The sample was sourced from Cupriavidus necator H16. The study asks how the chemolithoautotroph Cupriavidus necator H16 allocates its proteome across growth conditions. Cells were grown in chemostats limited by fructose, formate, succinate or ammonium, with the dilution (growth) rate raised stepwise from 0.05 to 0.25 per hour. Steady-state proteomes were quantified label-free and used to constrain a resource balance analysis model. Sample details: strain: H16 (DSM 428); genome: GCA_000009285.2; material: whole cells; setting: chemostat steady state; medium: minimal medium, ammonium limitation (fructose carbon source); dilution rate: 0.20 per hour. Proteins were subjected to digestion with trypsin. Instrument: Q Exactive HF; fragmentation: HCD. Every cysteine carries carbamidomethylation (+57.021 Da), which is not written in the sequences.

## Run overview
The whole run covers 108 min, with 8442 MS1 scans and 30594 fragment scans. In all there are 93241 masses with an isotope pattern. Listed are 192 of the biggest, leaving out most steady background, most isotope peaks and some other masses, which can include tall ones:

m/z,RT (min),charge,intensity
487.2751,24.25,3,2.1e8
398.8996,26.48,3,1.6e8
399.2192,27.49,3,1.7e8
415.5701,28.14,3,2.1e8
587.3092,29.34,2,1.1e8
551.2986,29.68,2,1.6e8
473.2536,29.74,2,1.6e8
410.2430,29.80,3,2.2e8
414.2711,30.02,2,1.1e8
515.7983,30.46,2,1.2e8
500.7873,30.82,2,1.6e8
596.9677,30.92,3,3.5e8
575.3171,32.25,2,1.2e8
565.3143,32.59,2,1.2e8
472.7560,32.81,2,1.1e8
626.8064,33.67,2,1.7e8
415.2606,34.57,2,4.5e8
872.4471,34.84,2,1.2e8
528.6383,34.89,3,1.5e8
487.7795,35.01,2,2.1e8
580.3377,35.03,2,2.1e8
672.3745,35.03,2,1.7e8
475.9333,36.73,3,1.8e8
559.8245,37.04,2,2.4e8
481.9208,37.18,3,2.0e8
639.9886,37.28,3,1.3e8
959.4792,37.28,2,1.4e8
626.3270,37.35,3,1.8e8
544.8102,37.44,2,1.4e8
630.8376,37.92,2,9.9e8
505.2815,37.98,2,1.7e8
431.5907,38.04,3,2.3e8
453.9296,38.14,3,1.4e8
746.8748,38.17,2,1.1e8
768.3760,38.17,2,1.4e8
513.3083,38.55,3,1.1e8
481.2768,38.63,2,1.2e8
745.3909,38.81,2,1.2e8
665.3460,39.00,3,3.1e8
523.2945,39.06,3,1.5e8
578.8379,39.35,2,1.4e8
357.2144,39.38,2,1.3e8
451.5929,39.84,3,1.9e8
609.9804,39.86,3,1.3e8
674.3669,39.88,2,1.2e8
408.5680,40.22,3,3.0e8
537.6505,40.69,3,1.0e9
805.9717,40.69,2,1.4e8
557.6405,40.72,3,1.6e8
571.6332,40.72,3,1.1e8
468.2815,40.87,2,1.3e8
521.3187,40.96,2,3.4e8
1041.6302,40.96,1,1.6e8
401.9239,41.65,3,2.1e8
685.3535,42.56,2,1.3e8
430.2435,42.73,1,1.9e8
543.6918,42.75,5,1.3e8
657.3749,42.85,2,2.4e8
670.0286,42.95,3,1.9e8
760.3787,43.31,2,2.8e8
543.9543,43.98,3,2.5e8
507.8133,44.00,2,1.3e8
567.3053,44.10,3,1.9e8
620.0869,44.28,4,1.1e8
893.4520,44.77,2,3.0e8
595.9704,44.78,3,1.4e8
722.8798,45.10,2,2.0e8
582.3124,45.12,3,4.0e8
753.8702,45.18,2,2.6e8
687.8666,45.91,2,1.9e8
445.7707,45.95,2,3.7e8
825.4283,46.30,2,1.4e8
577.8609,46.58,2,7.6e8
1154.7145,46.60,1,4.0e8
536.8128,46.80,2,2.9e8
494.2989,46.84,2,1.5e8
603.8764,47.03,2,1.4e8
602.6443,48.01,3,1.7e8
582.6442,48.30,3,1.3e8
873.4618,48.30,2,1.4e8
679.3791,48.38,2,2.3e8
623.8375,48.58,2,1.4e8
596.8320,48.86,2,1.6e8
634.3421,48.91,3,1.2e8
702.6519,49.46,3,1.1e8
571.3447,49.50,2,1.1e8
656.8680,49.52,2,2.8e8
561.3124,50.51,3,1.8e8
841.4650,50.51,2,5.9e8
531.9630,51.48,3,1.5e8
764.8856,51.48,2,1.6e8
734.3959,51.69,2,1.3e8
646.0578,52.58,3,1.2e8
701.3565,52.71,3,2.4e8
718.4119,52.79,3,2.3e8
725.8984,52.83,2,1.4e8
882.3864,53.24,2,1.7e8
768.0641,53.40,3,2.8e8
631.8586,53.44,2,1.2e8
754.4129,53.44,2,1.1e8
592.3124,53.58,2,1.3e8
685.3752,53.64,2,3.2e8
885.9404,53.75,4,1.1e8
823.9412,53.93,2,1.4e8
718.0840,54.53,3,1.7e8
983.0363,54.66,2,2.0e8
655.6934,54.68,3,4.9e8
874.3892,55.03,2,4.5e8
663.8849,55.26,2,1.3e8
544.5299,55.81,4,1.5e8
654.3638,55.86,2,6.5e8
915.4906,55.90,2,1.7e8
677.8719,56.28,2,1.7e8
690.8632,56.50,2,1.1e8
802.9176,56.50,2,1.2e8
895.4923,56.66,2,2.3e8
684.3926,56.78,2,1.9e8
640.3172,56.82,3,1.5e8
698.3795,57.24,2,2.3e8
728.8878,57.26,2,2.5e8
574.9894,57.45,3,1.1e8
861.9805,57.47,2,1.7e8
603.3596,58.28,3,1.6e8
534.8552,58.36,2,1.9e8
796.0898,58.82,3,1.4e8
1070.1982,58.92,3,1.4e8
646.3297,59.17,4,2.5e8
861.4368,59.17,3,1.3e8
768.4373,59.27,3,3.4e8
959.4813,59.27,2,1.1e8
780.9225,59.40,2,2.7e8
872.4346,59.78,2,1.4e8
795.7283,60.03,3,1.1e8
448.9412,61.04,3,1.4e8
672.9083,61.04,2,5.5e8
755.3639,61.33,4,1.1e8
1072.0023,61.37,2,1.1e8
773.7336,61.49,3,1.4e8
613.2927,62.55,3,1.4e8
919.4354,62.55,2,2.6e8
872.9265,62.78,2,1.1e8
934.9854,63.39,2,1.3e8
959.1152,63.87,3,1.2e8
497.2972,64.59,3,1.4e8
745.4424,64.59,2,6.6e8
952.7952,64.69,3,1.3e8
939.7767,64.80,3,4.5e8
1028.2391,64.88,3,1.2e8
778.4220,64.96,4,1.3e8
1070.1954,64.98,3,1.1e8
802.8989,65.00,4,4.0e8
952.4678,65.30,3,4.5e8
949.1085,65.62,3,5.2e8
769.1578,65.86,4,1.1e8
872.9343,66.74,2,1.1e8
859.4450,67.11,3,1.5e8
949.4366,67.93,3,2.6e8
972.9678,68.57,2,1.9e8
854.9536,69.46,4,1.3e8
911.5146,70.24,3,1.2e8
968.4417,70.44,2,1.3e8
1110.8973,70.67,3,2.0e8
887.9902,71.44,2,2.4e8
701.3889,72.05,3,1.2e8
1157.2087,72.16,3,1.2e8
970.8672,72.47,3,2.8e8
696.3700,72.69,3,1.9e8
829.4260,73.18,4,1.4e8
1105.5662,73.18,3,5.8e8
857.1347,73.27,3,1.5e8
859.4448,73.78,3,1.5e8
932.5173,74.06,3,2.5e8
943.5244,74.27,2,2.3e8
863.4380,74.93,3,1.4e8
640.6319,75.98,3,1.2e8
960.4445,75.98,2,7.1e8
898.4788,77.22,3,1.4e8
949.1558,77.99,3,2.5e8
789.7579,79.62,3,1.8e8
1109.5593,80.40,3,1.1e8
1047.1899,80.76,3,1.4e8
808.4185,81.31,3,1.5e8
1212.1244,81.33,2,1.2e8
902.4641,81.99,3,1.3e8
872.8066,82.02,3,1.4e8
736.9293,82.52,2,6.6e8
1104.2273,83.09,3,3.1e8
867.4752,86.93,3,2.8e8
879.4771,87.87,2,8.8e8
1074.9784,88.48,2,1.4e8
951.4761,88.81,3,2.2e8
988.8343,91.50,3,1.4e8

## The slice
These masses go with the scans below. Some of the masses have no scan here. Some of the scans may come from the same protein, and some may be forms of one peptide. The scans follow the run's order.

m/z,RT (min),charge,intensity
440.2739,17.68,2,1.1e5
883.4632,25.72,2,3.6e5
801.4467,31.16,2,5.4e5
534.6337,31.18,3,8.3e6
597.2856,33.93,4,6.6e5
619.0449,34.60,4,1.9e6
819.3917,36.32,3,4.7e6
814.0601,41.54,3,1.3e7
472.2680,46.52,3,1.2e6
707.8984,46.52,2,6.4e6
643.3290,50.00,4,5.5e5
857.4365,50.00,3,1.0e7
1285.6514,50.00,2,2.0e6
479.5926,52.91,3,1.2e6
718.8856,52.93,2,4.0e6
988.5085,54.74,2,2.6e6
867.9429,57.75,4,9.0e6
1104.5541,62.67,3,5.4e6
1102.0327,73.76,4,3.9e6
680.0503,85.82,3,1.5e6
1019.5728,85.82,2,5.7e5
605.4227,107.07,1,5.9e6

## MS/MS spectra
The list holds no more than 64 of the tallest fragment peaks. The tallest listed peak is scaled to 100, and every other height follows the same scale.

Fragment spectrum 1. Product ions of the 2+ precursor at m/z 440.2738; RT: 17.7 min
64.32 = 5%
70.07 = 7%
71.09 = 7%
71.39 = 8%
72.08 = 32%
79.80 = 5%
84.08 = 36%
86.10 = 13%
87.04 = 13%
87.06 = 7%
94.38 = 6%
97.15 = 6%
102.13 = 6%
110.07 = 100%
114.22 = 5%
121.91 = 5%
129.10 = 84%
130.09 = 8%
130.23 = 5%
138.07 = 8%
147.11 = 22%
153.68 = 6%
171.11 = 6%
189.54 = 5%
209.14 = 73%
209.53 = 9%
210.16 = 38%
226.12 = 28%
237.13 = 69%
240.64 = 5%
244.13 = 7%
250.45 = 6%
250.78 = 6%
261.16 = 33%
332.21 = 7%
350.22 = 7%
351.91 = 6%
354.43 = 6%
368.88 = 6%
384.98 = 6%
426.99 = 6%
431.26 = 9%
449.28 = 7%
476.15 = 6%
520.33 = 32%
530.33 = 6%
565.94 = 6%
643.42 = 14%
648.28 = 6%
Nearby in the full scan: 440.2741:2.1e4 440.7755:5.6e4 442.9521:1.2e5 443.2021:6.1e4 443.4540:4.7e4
Shortlist:
#1 HVIVAVNK (very high)
Source protein: sulfate adenylyltransferase (cysN1, Q0K7F0)
Peak annotations: 72.08 = V immonium; 84.08 = K-NH3 immonium; 86.10 = L/I immonium; 87.06 = N immonium; 110.07 = H immonium; 129.10 = y1-H2O; 130.09 = y1-NH3; 147.11 = y1; 171.11 = int VA; 209.14 = a2; 237.13 = b2; 244.13 = y2-NH3; 261.16 = y2; 332.21 = b3-H2O; 350.22 = b3; 431.26 = y4; 449.28 = b4; 520.33 = b5; 530.33 = y5; 643.42 = y6

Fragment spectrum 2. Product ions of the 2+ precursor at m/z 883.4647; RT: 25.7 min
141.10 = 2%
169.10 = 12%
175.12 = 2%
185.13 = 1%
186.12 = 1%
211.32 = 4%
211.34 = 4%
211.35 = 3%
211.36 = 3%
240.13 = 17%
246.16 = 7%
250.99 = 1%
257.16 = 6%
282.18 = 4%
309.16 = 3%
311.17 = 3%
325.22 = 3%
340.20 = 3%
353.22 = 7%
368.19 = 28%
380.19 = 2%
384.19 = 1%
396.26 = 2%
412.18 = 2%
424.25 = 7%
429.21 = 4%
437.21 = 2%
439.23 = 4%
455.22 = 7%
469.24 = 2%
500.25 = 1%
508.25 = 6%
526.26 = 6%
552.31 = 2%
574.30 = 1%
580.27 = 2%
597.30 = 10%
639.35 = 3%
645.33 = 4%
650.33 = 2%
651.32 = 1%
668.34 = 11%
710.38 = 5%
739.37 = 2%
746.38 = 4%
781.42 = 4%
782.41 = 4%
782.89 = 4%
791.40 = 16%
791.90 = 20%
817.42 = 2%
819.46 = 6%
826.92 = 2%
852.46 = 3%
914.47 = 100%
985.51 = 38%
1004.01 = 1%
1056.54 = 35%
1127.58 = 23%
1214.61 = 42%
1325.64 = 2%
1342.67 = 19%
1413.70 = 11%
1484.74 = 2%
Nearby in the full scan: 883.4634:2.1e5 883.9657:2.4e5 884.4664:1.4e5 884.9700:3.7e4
Shortlist:
#1 AIPALADAEALMHRMR (very low)
#2 AIPAALDAEALMHRMR (very low)
Source protein: Hydroxymethylglutaryl-CoA lyase (hmgL1, Q0K941), if the peptide is right
Peak annotations, taking the likeliest candidate: 175.12 = y1; 185.13 = b2; 282.18 = b3; 325.22 = a4; 353.22 = b4; 782.89 = y14-NH3++; 791.40 = y14++; 791.90 = y14++ isotope; 1413.70 = y12; 1484.74 = y13

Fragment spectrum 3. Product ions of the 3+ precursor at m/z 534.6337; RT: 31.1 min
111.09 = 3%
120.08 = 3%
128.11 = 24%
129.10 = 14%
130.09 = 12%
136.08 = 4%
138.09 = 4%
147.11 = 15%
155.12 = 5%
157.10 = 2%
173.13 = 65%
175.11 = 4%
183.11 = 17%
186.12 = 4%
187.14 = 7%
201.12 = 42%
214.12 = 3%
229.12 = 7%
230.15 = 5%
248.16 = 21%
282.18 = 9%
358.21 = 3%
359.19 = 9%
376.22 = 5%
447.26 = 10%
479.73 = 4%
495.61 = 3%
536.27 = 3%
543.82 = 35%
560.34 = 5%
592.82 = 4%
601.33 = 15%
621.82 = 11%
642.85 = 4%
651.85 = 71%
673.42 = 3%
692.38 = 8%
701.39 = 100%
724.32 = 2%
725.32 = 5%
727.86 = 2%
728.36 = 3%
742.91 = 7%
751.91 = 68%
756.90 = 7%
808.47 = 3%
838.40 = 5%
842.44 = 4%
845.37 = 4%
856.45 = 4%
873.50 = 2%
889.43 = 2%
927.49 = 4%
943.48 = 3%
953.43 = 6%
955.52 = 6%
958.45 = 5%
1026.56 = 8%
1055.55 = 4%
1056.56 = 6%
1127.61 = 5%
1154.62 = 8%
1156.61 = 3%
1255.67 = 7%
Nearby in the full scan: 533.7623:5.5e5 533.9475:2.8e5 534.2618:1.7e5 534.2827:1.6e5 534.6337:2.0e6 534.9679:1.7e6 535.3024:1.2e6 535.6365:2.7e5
Shortlist:
#1 VTVTDGRAELLAQTK (very high)
Source protein: sulfate adenylyltransferase (cysN1, Q0K7F0)
Peak annotations: 129.10 = y1-H2O; 130.09 = y1-NH3; 147.11 = y1; 173.13 = a2; 183.11 = b2-H2O; 201.12 = b2; 230.15 = y2-H2O; 248.16 = y2; 282.18 = b3-H2O; 358.21 = y3-H2O; 359.19 = y3-NH3; 376.22 = y3; 447.26 = y4; 543.82 = y10++; 560.34 = y5; 592.82 = y11-NH3++; 601.33 = y11++; 642.85 = y12-H2O++; 651.85 = y12++; 673.42 = y6; 692.38 = y13-H2O++; 701.39 = y13++; 742.91 = y14-H2O++; 751.91 = y14++; 873.50 = y8

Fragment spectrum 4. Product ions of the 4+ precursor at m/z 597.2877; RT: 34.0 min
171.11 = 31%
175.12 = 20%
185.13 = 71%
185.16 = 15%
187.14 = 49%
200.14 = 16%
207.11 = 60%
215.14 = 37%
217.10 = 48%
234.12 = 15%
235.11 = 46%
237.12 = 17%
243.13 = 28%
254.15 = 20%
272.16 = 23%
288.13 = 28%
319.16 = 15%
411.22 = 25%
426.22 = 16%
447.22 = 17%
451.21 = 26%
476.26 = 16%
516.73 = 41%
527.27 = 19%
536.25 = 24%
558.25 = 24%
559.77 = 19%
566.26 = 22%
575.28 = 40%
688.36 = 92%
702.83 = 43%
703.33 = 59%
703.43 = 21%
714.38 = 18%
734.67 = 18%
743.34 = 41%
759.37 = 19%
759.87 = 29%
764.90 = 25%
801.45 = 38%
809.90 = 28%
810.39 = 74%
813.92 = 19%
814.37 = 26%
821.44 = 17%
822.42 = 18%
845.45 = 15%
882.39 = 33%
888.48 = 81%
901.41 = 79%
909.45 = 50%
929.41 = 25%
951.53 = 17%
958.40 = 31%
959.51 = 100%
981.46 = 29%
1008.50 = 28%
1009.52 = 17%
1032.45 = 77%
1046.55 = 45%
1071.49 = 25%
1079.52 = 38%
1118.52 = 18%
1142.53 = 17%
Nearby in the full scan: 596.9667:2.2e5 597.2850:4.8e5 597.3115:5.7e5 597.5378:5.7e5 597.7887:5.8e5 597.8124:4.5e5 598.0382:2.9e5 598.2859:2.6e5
Shortlist:
#1 ALSCRPDEVNLVMSASETHNR (very high)
Source protein: Hydroxymethylglutaryl-CoA lyase (hmgL1, Q0K941)
Peak annotations: 175.12 = y1; 185.13 = b2; 254.15 = b3-H2O; 272.16 = b3; 426.22 = y3; 451.21 = y8++; 516.73 = y9++; 566.26 = y10++; 734.67 = y19+++; 743.34 = y6; 814.37 = y7; 901.41 = y8; 929.41 = b8; 1032.45 = y9; 1142.53 = b10

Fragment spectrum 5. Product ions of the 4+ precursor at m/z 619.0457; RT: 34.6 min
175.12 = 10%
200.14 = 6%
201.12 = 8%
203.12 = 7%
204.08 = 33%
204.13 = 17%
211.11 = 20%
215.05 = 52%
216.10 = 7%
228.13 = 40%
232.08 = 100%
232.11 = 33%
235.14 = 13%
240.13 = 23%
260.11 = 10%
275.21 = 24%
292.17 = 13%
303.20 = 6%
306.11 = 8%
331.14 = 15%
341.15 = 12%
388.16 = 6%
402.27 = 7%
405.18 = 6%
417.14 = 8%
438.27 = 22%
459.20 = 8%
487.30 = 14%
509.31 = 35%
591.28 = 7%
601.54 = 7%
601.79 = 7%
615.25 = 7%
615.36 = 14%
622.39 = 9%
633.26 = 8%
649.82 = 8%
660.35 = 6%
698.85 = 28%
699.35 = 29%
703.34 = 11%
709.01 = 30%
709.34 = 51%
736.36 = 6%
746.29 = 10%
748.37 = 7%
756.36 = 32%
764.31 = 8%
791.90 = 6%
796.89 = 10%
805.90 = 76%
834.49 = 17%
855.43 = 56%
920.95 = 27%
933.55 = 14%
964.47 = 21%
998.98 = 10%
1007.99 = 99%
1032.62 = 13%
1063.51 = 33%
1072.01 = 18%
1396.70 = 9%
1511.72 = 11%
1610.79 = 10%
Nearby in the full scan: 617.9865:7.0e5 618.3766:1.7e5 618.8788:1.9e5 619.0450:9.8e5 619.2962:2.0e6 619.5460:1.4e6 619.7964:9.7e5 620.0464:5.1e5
Shortlist: no peptide assigned

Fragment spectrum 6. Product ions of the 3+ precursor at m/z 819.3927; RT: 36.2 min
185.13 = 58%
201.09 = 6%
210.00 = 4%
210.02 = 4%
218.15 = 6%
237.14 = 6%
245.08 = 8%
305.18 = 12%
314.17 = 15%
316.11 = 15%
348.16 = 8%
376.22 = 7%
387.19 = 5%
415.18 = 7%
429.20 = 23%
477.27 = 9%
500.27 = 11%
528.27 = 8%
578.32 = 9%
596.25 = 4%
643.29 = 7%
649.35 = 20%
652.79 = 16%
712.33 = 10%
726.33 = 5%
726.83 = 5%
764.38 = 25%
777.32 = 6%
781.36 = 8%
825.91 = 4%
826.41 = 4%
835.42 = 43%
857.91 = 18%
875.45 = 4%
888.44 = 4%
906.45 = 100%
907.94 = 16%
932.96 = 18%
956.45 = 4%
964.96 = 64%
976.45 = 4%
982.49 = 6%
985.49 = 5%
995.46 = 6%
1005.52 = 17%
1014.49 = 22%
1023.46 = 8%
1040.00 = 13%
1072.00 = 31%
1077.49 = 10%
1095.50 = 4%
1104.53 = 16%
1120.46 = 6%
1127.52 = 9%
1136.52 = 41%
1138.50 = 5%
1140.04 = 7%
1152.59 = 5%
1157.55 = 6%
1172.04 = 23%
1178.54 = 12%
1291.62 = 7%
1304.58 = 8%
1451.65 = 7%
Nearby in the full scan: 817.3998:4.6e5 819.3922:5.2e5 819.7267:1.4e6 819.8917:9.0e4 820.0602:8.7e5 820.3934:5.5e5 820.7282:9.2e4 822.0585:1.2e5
Shortlist:
#1 LAEDVDVSRGDM[Oxidation]FVAADATTASAK (very high)
Source protein: sulfate adenylyltransferase (cysN1, Q0K7F0)
Peak annotations: 185.13 = b2; 201.09 = int AE; 218.15 = y2; 245.08 = int ED; 305.18 = y3; 314.17 = b3; 316.11 = int AED; 376.22 = y4; 415.18 = int AEDV; 429.20 = b4; 477.27 = y5; 500.27 = a5; 528.27 = b5; 578.32 = y6; 643.29 = b6; 649.35 = y7; 652.79 = b12++; 726.33 = b13++; 726.83 = b13++ isotope; 764.38 = y8; 825.91 = y17-CH4SO++; 826.41 = y17-CH4SO++ isotope; 835.42 = y9; 857.91 = y17++; 888.44 = y10-H2O; 906.45 = y10; 932.96 = y19-CH4SO++; 956.45 = y19-NH3++; 964.96 = y19++; 982.49 = y20-CH4SO++; 985.49 = b9; 1005.52 = y11; 1014.49 = y20++; 1040.00 = y21-CH4SO++; 1072.00 = y21++; 1104.53 = y22-CH4SO++; 1127.52 = y22-H2O++; 1136.52 = y22++; 1140.04 = y23-CH4SO++; 1152.59 = y12; 1157.55 = b11; 1172.04 = y23++; 1304.58 = b12; 1451.65 = b13

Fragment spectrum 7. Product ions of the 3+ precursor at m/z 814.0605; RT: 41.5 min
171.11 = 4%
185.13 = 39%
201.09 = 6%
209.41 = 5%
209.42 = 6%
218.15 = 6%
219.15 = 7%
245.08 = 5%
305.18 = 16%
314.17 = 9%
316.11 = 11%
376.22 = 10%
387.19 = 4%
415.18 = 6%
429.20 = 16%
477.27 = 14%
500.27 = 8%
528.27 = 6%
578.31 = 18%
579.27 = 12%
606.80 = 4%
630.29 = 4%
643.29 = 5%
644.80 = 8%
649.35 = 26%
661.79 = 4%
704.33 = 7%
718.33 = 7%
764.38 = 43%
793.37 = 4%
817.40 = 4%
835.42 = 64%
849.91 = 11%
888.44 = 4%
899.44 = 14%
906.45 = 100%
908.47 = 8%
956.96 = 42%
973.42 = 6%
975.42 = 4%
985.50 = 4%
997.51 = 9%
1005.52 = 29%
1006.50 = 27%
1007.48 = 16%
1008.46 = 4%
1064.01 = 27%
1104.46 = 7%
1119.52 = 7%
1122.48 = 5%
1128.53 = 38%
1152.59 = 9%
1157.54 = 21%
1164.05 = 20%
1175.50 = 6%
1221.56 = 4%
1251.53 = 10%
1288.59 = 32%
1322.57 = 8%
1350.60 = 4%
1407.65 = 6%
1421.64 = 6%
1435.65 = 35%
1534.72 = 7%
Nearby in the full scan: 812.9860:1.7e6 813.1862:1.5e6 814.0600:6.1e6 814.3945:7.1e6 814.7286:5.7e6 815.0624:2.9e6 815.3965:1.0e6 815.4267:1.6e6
Against scan 6, this peptide measures about 16.00 Da lighter. Shared peaks include scan 6's y5, y6, y7, y8, y9, y10, y11 and y12. Moved by the same mass, divided by the ion's charge: that scan's b12 to 1288.59, b12++ to 644.80, b13 to 1435.65, b13++ to 718.33, y17++ to 849.91.
Shortlist:
#1 LAEDVDVSRGDMFVAADATTASAK (very high)
Source protein: sulfate adenylyltransferase (cysN1, Q0K7F0)
Peak annotations: 171.11 = int VA; 185.13 = b2; 201.09 = int AE; 218.15 = y2; 245.08 = int ED; 305.18 = y3; 314.17 = b3; 316.11 = int AED; 376.22 = y4; 415.18 = int AEDV; 429.20 = b4; 477.27 = y5; 500.27 = a5; 528.27 = b5; 578.31 = y6; 579.27 = b11++; 643.29 = b6; 644.80 = b12++; 649.35 = y7; 718.33 = b13++; 764.38 = y8; 817.40 = y9-H2O; 835.42 = y9; 849.91 = y17++; 888.44 = y10-H2O; 899.44 = y18++; 906.45 = y10; 956.96 = y19++; 985.50 = b9; 1005.52 = y11; 1064.01 = y21++; 1119.52 = y22-H2O++; 1128.53 = y22++; 1152.59 = y12; 1157.54 = b11; 1164.05 = y23++; 1288.59 = b12; 1407.65 = a13; 1435.65 = b13; 1534.72 = b14

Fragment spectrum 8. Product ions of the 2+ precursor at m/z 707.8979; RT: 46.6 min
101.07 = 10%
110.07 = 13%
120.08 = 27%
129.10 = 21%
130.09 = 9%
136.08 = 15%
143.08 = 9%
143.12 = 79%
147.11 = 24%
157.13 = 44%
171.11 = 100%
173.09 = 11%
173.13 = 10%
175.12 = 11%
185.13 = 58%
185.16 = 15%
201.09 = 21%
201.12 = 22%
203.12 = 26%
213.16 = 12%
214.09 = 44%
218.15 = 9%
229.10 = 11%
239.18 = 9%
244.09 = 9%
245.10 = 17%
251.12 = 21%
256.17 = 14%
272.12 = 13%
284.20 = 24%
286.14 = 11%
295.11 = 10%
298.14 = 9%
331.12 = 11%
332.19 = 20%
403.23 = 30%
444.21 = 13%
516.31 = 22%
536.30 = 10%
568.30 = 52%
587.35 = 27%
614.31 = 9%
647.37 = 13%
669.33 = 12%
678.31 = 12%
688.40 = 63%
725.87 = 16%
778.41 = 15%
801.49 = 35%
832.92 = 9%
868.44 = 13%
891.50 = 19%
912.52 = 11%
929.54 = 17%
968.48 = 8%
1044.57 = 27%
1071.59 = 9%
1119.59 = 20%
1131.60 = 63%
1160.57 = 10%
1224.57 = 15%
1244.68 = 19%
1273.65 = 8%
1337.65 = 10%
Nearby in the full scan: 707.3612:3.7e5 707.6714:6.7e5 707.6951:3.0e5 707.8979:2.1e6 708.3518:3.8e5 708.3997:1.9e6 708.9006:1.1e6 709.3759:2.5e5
Shortlist:
#1 AVLSDQLTALANAK (very high)
Source protein: sulfate adenylyltransferase (cysN1, Q0K7F0)
Peak annotations: 101.07 = Q immonium; 129.10 = y1-H2O; 130.09 = y1-NH3; 143.12 = a2; 147.11 = y1; 157.13 = int AL-CO; 171.11 = b2; 173.09 = int TA; 185.13 = int AL; 185.16 = int VL-CO; 201.12 = y2-NH3; 213.16 = int VL; 218.15 = y2; 244.09 = int DQ; 256.17 = int ALA; 284.20 = b3; 331.12 = int SDQ; 332.19 = y3; 403.23 = y4; 444.21 = int LSDQ; 516.31 = y5; 587.35 = y6; 614.31 = b6; 688.40 = y7; 801.49 = y8; 912.52 = y9-NH3; 929.54 = y9; 1044.57 = y10; 1131.60 = y11; 1244.68 = y12

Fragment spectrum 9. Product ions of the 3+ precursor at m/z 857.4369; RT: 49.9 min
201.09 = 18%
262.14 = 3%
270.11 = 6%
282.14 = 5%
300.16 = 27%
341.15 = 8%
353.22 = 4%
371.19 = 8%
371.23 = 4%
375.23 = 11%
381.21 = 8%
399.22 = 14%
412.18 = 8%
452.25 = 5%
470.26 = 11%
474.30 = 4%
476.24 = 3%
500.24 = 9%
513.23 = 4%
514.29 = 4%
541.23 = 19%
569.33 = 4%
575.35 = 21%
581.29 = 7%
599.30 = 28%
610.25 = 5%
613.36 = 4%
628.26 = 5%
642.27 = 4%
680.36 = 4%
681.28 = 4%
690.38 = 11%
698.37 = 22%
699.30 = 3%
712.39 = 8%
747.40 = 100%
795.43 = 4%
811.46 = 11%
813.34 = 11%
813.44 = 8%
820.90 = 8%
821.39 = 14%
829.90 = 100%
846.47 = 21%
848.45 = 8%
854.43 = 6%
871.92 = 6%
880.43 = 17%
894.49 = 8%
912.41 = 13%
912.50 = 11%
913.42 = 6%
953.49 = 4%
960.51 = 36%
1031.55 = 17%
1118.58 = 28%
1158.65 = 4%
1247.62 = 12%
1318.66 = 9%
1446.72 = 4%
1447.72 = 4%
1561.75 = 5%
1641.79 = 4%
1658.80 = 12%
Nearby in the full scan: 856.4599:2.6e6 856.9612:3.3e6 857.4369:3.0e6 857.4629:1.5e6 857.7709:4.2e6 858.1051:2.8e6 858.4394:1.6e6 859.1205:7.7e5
Shortlist:
#1 EAVVAEVLTPN[Deamidated]GAAESANVGDTVTVR (very high)
Source protein: sulfate adenylyltransferase (cysN1, Q0K7F0)
Peak annotations: 201.09 = b2; 270.11 = int PN[Deamidated]G; 282.14 = b3-H2O; 300.16 = b3; 341.15 = int PN[Deamidated]GA; 371.23 = a4; 375.23 = y3; 381.21 = b4-H2O; 399.22 = b4; 412.18 = int PN[Deamidated]GAA; 452.25 = b5-H2O; 470.26 = b5; 474.30 = y4; 541.23 = int PN[Deamidated]GAAE; 575.35 = y5; 581.29 = b6-H2O; 599.30 = b6; 680.36 = b7-H2O; 690.38 = y6; 698.37 = b7; 747.40 = y7; 811.46 = b8; 820.90 = y17-H2O++; 821.39 = y17-NH3++; 829.90 = y17++; 846.47 = y8; 871.92 = y18-NH3++; 880.43 = y18++; 894.49 = b9-H2O; 912.50 = b9; 960.51 = y9; 1031.55 = y10; 1118.58 = y11; 1247.62 = y12; 1318.66 = y13; 1446.72 = y15; 1447.72 = y15 isotope; 1561.75 = y16; 1658.80 = y17

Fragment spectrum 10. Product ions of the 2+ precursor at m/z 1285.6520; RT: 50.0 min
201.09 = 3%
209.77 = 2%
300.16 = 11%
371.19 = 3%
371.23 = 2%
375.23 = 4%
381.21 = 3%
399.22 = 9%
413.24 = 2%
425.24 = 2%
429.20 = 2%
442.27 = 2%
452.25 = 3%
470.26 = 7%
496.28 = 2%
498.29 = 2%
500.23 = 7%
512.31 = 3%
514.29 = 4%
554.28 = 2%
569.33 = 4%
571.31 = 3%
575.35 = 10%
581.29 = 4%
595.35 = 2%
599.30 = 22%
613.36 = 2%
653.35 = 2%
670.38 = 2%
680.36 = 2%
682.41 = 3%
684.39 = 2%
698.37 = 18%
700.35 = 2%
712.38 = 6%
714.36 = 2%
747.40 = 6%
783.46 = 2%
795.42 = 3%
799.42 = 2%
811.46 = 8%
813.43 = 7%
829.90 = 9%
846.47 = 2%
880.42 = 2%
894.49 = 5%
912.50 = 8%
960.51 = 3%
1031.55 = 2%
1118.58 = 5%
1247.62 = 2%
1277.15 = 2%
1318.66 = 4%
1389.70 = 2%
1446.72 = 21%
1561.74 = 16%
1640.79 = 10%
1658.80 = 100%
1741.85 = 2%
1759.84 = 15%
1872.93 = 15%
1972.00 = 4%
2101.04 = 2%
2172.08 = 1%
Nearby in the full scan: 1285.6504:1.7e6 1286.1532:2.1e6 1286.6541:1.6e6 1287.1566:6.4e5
Same neutral mass as scan 9, at another charge and at about the same time. Recurring here: scan 9's y11, y12, y13, y15, y16, y17, y17++ and y18++.
Shortlist:
#1 EAVVAEVLTPN[Deamidated]GAAESANVGDTVTVR (very high)
Source protein: sulfate adenylyltransferase (cysN1, Q0K7F0)
Peak annotations: 201.09 = b2; 300.16 = b3; 371.23 = a4; 375.23 = y3; 381.21 = b4-H2O; 399.22 = b4; 413.24 = int AEVL; 442.27 = a5; 452.25 = b5-H2O; 470.26 = b5; 571.31 = a6; 575.35 = y5; 581.29 = b6-H2O; 599.30 = b6; 670.38 = a7; 680.36 = b7-H2O; 698.37 = b7; 747.40 = y7; 783.46 = a8; 811.46 = b8; 829.90 = y17++; 846.47 = y8; 880.42 = y18++; 894.49 = b9-H2O; 912.50 = b9; 960.51 = y9; 1031.55 = y10; 1118.58 = y11; 1247.62 = y12; 1277.15 = parent-NH3++; 1318.66 = y13; 1389.70 = y14; 1446.72 = y15; 1561.74 = y16; 1640.79 = y17-H2O; 1658.80 = y17; 1741.85 = y18-H2O; 1759.84 = y18; 1872.93 = y19; 1972.00 = y20; 2101.04 = y21; 2172.08 = y22

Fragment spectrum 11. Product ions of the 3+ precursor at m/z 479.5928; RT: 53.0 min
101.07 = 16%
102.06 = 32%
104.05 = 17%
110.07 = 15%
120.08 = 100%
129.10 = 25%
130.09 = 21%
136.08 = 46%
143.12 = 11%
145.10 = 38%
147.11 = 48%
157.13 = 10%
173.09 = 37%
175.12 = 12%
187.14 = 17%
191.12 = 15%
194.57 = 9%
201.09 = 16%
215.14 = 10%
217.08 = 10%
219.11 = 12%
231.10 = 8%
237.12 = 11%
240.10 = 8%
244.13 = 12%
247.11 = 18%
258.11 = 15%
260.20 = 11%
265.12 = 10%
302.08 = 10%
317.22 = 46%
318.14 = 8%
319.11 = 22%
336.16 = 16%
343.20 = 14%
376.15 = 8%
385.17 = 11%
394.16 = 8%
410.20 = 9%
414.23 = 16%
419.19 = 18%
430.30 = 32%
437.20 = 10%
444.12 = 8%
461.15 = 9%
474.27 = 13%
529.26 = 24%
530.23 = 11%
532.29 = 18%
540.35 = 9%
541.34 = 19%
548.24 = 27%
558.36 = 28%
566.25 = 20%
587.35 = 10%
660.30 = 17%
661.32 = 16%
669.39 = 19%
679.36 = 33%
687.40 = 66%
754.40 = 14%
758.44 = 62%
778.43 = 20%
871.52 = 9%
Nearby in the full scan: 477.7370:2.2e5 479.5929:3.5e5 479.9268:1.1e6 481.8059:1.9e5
Shortlist:
#1 TAYTELAEQLGLK (very high)
Source protein: sulfate adenylyltransferase (cysN1, Q0K7F0)
Peak annotations: 101.07 = Q immonium; 102.06 = E immonium; 129.10 = y1-H2O; 130.09 = y1-NH3; 136.08 = Y immonium; 145.10 = a2; 147.11 = y1; 173.09 = b2; 201.09 = int AE; 231.10 = int TE; 237.12 = int YT-CO; 240.10 = int EQ-H2O; 247.11 = int YT-H2O; 258.11 = int EQ; 260.20 = y2; 265.12 = int YT; 317.22 = y3; 318.14 = b3-H2O; 336.16 = b3; 376.15 = int YTE-H2O; 394.16 = int YTE; 419.19 = b4-H2O; 430.30 = y4; 437.20 = b4; 541.34 = y5-NH3; 548.24 = b5-H2O; 558.36 = y5; 566.25 = b5; 661.32 = b6-H2O; 669.39 = y6-H2O; 687.40 = y6; 758.44 = y7; 871.52 = y8

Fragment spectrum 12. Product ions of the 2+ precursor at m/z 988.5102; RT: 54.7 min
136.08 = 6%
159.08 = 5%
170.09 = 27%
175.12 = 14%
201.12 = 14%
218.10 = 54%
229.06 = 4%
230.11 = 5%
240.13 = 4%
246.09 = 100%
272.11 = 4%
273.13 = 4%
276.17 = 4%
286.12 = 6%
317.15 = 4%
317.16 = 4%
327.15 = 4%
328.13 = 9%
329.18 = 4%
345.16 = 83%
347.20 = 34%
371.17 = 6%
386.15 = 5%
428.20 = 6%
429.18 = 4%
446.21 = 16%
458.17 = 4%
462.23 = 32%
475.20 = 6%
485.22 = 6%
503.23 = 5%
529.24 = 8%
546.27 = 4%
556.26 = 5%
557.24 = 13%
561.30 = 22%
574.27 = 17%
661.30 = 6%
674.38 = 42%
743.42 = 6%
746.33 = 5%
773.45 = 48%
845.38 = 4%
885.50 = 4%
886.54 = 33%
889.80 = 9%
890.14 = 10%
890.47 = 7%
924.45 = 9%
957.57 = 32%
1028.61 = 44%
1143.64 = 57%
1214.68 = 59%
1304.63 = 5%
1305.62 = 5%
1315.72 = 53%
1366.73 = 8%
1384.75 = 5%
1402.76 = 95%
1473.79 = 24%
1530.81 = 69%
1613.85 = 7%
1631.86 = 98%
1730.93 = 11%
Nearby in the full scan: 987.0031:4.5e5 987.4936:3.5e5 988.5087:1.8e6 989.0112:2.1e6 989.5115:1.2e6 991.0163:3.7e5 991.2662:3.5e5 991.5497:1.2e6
Shortlist:
#1 NMVTGASTADAAIVLVDATR (very high)
Source protein: sulfate adenylyltransferase (cysN1, Q0K7F0)
Peak annotations: 159.08 = int TG; 175.12 = y1; 201.12 = int VT; 218.10 = a2; 229.06 = b2-NH3; 230.11 = int TGA; 246.09 = b2; 276.17 = y2; 317.15 = int TGAS; 317.16 = a3; 327.15 = b3-H2O; 328.13 = b3-NH3; 329.18 = int VTGA; 345.16 = b3; 347.20 = y3; 428.20 = b4-H2O; 429.18 = b4-NH3; 446.21 = b4; 462.23 = y4; 485.22 = b5-H2O; 503.23 = b5; 546.27 = a6; 556.26 = b6-H2O; 557.24 = b6-NH3; 561.30 = y5; 574.27 = b6; 661.30 = b7; 674.38 = y6; 773.45 = y7; 886.54 = y8; 957.57 = y9; 1028.61 = y10; 1143.64 = y11; 1214.68 = y12; 1315.72 = y13; 1384.75 = y14-H2O; 1402.76 = y14; 1473.79 = y15; 1530.81 = y16; 1613.85 = y17-H2O; 1631.86 = y17; 1730.93 = y18

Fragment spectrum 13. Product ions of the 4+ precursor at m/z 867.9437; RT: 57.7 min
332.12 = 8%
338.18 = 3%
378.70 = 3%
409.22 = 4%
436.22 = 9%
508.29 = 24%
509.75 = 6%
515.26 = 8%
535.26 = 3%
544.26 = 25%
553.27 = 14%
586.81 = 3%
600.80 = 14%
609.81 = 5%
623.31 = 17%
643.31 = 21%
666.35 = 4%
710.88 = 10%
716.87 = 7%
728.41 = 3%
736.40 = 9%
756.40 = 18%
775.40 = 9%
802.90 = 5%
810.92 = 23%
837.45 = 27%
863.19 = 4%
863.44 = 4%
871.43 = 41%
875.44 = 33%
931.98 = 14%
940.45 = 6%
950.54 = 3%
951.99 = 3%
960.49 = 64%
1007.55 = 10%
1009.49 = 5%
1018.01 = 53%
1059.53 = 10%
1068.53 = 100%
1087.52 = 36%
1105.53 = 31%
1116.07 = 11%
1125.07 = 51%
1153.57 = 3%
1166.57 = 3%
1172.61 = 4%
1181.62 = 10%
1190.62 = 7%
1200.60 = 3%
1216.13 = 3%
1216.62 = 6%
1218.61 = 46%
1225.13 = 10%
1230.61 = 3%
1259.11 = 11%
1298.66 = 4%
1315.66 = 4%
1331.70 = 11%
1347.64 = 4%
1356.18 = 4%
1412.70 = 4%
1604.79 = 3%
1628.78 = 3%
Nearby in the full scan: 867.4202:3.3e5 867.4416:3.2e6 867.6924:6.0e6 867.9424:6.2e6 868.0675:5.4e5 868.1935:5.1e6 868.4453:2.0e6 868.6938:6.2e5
Shortlist:
#1 RTAGEQIDFSLLTDGLEAEREQGITIDVAYR selected as M+2 (very high)
Source protein: sulfate adenylyltransferase (cysN1, Q0K7F0)
Peak annotations: 338.18 = y2; 378.70 = b7++; 409.22 = y3; 436.22 = b8++; 508.29 = y4; 509.75 = b9++; 515.26 = b5; 544.26 = b10-H2O++; 553.27 = b10++; 600.80 = b11-H2O++; 609.81 = b11++; 623.31 = y5; 643.31 = b6; 666.35 = b12++; 710.88 = y12++; 716.87 = b13++; 728.41 = a7; 736.40 = y6; 756.40 = b7; 775.40 = y13++; 802.90 = b15++; 810.92 = y14++; 837.45 = y7; 863.19 = parent-NH3++++; 863.44 = parent-NH3++++ isotope; 871.43 = b8; 875.44 = y15++; 931.98 = y16++; 950.54 = y8; 951.99 = y17-NH3++; 960.49 = y17++; 1007.55 = y9; 1009.49 = y18-NH3++; 1018.01 = y18++; 1059.53 = y19-H2O++; 1068.53 = y19++; 1087.52 = b10-H2O; 1105.53 = b10; 1116.07 = y20-H2O++; 1125.07 = y20++; 1166.57 = b21++; 1172.61 = y21-H2O++; 1181.62 = y21++; 1190.62 = a11; 1200.60 = b11-H2O; 1216.13 = y22-H2O++; 1216.62 = y22-NH3++; 1218.61 = b11; 1225.13 = y22++; 1230.61 = b22++; 1259.11 = b23++; 1298.66 = y23++; 1315.66 = b24++; 1331.70 = b12; 1356.18 = y24++; 1604.79 = b15

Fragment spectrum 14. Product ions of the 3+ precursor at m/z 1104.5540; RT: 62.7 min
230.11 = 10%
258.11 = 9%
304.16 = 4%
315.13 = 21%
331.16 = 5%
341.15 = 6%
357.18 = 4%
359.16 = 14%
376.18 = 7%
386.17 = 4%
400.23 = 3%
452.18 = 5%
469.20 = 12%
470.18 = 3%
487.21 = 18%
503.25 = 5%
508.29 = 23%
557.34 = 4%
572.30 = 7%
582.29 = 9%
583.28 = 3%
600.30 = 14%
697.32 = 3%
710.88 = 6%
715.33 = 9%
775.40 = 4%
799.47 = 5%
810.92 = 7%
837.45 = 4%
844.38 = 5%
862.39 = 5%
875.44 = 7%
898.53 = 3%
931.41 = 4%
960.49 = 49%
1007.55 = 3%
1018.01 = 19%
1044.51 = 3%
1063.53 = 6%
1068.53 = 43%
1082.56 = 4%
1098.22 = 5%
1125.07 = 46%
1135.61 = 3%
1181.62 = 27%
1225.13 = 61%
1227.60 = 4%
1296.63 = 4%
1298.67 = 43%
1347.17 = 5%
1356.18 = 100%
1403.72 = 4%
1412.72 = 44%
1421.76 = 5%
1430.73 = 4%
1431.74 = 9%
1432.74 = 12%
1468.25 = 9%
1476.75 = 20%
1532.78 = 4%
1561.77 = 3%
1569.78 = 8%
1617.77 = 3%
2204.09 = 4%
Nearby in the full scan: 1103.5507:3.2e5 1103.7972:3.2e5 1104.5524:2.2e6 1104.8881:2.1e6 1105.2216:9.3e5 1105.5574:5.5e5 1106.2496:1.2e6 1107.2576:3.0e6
Shortlist:
#1 TAGEQIDFSLLTDGLEAEREQGITIDVAYR selected as M+1 (very high)
Source protein: sulfate adenylyltransferase (cysN1, Q0K7F0)
Peak annotations: 230.11 = b3; 258.11 = int EQ; 315.13 = int GEQ; 331.16 = a4; 341.15 = b4-H2O; 357.18 = int QID; 359.16 = b4; 386.17 = int AGEQ; 469.20 = b5-H2O; 470.18 = b5-NH3; 487.21 = b5; 508.29 = y4; 572.30 = a6; 582.29 = b6-H2O; 600.30 = b6; 697.32 = b7-H2O; 710.88 = y12++; 715.33 = b7; 775.40 = y13++; 810.92 = y14++; 837.45 = y7; 844.38 = b8-H2O; 862.39 = b8; 875.44 = y15++; 931.41 = b9-H2O; 960.49 = y17++; 1007.55 = y9; 1018.01 = y18++; 1044.51 = b10-H2O; 1068.53 = y19++; 1098.22 = parent-H2O+++; 1125.07 = y20++; 1135.61 = y10; 1181.62 = y21++; 1225.13 = y22++; 1298.67 = y23++; 1347.17 = y24-H2O++; 1356.18 = y24++; 1403.72 = y12-NH3; 1412.72 = y25++; 1468.25 = y26-NH3++; 1476.75 = y26++; 1532.78 = y13-NH3; 1561.77 = b15; 1569.78 = y28++

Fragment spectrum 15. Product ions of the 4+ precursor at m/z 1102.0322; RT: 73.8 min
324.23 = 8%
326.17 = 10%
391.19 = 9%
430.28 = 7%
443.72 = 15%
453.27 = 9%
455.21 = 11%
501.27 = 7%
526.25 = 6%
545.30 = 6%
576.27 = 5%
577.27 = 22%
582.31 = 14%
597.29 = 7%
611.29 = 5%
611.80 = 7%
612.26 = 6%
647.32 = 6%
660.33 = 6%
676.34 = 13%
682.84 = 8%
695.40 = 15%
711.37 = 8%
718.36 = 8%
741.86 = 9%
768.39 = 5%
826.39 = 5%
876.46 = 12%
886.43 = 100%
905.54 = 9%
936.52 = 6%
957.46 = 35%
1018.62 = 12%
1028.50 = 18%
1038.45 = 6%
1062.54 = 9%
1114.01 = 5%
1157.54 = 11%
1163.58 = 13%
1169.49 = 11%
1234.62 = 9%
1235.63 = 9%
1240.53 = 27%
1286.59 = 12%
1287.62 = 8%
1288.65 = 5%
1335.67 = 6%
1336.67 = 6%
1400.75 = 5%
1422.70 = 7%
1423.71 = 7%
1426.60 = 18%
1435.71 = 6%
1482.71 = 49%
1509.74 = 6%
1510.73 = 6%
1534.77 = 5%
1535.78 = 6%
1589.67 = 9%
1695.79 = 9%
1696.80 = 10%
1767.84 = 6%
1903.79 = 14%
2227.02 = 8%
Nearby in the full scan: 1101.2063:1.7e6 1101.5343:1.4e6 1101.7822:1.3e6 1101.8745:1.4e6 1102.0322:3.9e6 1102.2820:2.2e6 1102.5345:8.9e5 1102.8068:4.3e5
Shortlist:
#1 GDNIVHESDAMAWYQGEPLLPLLEELPVEEAAPEDDAALR selected as M+2 (high)
Source protein: sulfate adenylyltransferase (cysN1, Q0K7F0)
Peak annotations: 324.23 = int PLL; 326.17 = int PVE; 430.28 = y4; 443.72 = y8++; 453.27 = int EPLL; 455.21 = int PVEE; 526.25 = int PVEEA; 545.30 = y5; 582.31 = int PLLEE; 597.29 = int PVEEAA; 660.33 = y6; 695.40 = int PLLEEL; 741.86 = y14++; 886.43 = y8; 957.46 = y9; 1028.50 = y10; 1038.45 = b10; 1114.01 = b20++; 1157.54 = y11; 1169.49 = b11; 1240.53 = b12; 1286.59 = y12; 1426.60 = b13; 1482.71 = y14; 1509.74 = b27++; 1589.67 = b14; 1767.84 = y32-NH3++; 1903.79 = b17; 2227.02 = b20

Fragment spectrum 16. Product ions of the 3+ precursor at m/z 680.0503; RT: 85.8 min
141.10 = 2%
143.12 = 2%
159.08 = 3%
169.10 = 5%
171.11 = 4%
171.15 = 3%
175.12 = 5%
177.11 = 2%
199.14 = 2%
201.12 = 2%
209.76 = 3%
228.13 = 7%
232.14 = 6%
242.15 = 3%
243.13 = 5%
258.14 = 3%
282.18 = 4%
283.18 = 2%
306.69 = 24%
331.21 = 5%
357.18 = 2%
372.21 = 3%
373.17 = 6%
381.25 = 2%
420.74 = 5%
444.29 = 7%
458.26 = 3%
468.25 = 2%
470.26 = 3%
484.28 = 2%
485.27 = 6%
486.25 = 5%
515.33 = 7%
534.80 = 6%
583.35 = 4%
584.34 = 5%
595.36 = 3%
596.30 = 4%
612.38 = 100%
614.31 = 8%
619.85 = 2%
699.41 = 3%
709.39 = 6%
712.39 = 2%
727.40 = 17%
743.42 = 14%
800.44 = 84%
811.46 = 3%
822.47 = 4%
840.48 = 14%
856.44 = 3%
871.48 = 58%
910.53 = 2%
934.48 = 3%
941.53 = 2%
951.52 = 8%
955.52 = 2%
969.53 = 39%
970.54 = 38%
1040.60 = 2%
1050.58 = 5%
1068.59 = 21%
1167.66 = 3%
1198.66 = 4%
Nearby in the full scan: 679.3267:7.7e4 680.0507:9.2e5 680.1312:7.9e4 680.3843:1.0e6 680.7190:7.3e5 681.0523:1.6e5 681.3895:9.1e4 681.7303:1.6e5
Shortlist:
#1 TGVDLGALLEVVAGMPALVGR (very high)
Source protein: Hydroxymethylglutaryl-CoA lyase (hmgL1, Q0K941)
Peak annotations: 141.10 = int PA-CO; 143.12 = int LG-CO; 159.08 = b2; 169.10 = int PA; 171.11 = int LG; 171.15 = int VV-CO; 175.12 = y1; 199.14 = int VV; 228.13 = int VAG; 232.14 = y2; 242.15 = int LGA; 243.13 = int LE; 258.14 = b3; 282.18 = int PAL; 306.69 = y6++; 331.21 = y3; 357.18 = int DLGA; 372.21 = y7++; 373.17 = b4; 381.25 = int PALV; 444.29 = y4; 458.26 = a5; 468.25 = b5-H2O; 486.25 = b5; 515.33 = y5; 595.36 = y6-NH3; 596.30 = b7-H2O; 612.38 = y6; 614.31 = b7; 699.41 = a8; 709.39 = b8-H2O; 727.40 = b8; 743.42 = y7; 800.44 = y8; 822.47 = b9-H2O; 840.48 = b9; 871.48 = y9; 941.53 = a10; 951.52 = b10-H2O; 969.53 = b10; 1040.60 = a11; 1050.58 = b11-H2O; 1068.59 = b11; 1167.66 = b12; 1198.66 = y12

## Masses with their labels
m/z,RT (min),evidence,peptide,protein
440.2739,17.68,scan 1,HVIVAVNK,cysN1
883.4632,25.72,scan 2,AIPALADAEALMHRMR (only a guess),"hmgL1, if the peptide is right"
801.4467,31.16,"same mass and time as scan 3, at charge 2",VTVTDGRAELLAQTK,cysN1
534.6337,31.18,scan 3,VTVTDGRAELLAQTK,cysN1
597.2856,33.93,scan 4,ALSCRPDEVNLVMSASETHNR,hmgL1
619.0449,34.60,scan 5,not assigned,-
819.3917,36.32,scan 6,LAEDVDVSRGDM[Oxidation]FVAADATTASAK,cysN1
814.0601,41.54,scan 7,LAEDVDVSRGDMFVAADATTASAK,cysN1
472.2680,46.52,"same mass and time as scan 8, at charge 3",AVLSDQLTALANAK,cysN1
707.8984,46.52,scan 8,AVLSDQLTALANAK,cysN1
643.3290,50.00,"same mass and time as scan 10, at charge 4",EAVVAEVLTPN[Deamidated]GAAESANVGDTVTVR,cysN1
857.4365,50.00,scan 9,EAVVAEVLTPN[Deamidated]GAAESANVGDTVTVR,cysN1
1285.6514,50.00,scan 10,EAVVAEVLTPN[Deamidated]GAAESANVGDTVTVR,cysN1
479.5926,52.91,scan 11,TAYTELAEQLGLK,cysN1
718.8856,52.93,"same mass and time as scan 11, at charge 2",TAYTELAEQLGLK,cysN1
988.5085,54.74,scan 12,NMVTGASTADAAIVLVDATR,cysN1
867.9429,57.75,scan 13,RTAGEQIDFSLLTDGLEAEREQGITIDVAYR selected as M+2,cysN1
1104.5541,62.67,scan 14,TAGEQIDFSLLTDGLEAEREQGITIDVAYR selected as M+1,cysN1
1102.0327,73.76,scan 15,GDNIVHESDAMAWYQGEPLLPLLEELPVEEAAPEDDAALR selected as M+2,cysN1
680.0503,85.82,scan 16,TGVDLGALLEVVAGMPALVGR,hmgL1
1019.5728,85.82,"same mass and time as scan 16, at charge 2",TGVDLGALLEVVAGMPALVGR,hmgL1
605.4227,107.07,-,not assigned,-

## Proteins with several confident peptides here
- Scans 1, 3, 6, 7, 8, 9, 10, 11, 12, 13, 14 and 15: 10 peptides of sulfate adenylyltransferase (cysN1, Q0K7F0). These scans cover residues 36-49, 52-82, 105-139, 152-159, 175-187, 199-238 and 281-330 of its 434 residues.
- Scans 4 and 16: 2 peptides of Hydroxymethylglutaryl-CoA lyase (hmgL1, Q0K941). These scans cover residues 96-116 and 272-292 of its 322 residues. Scan 2 may belong here too.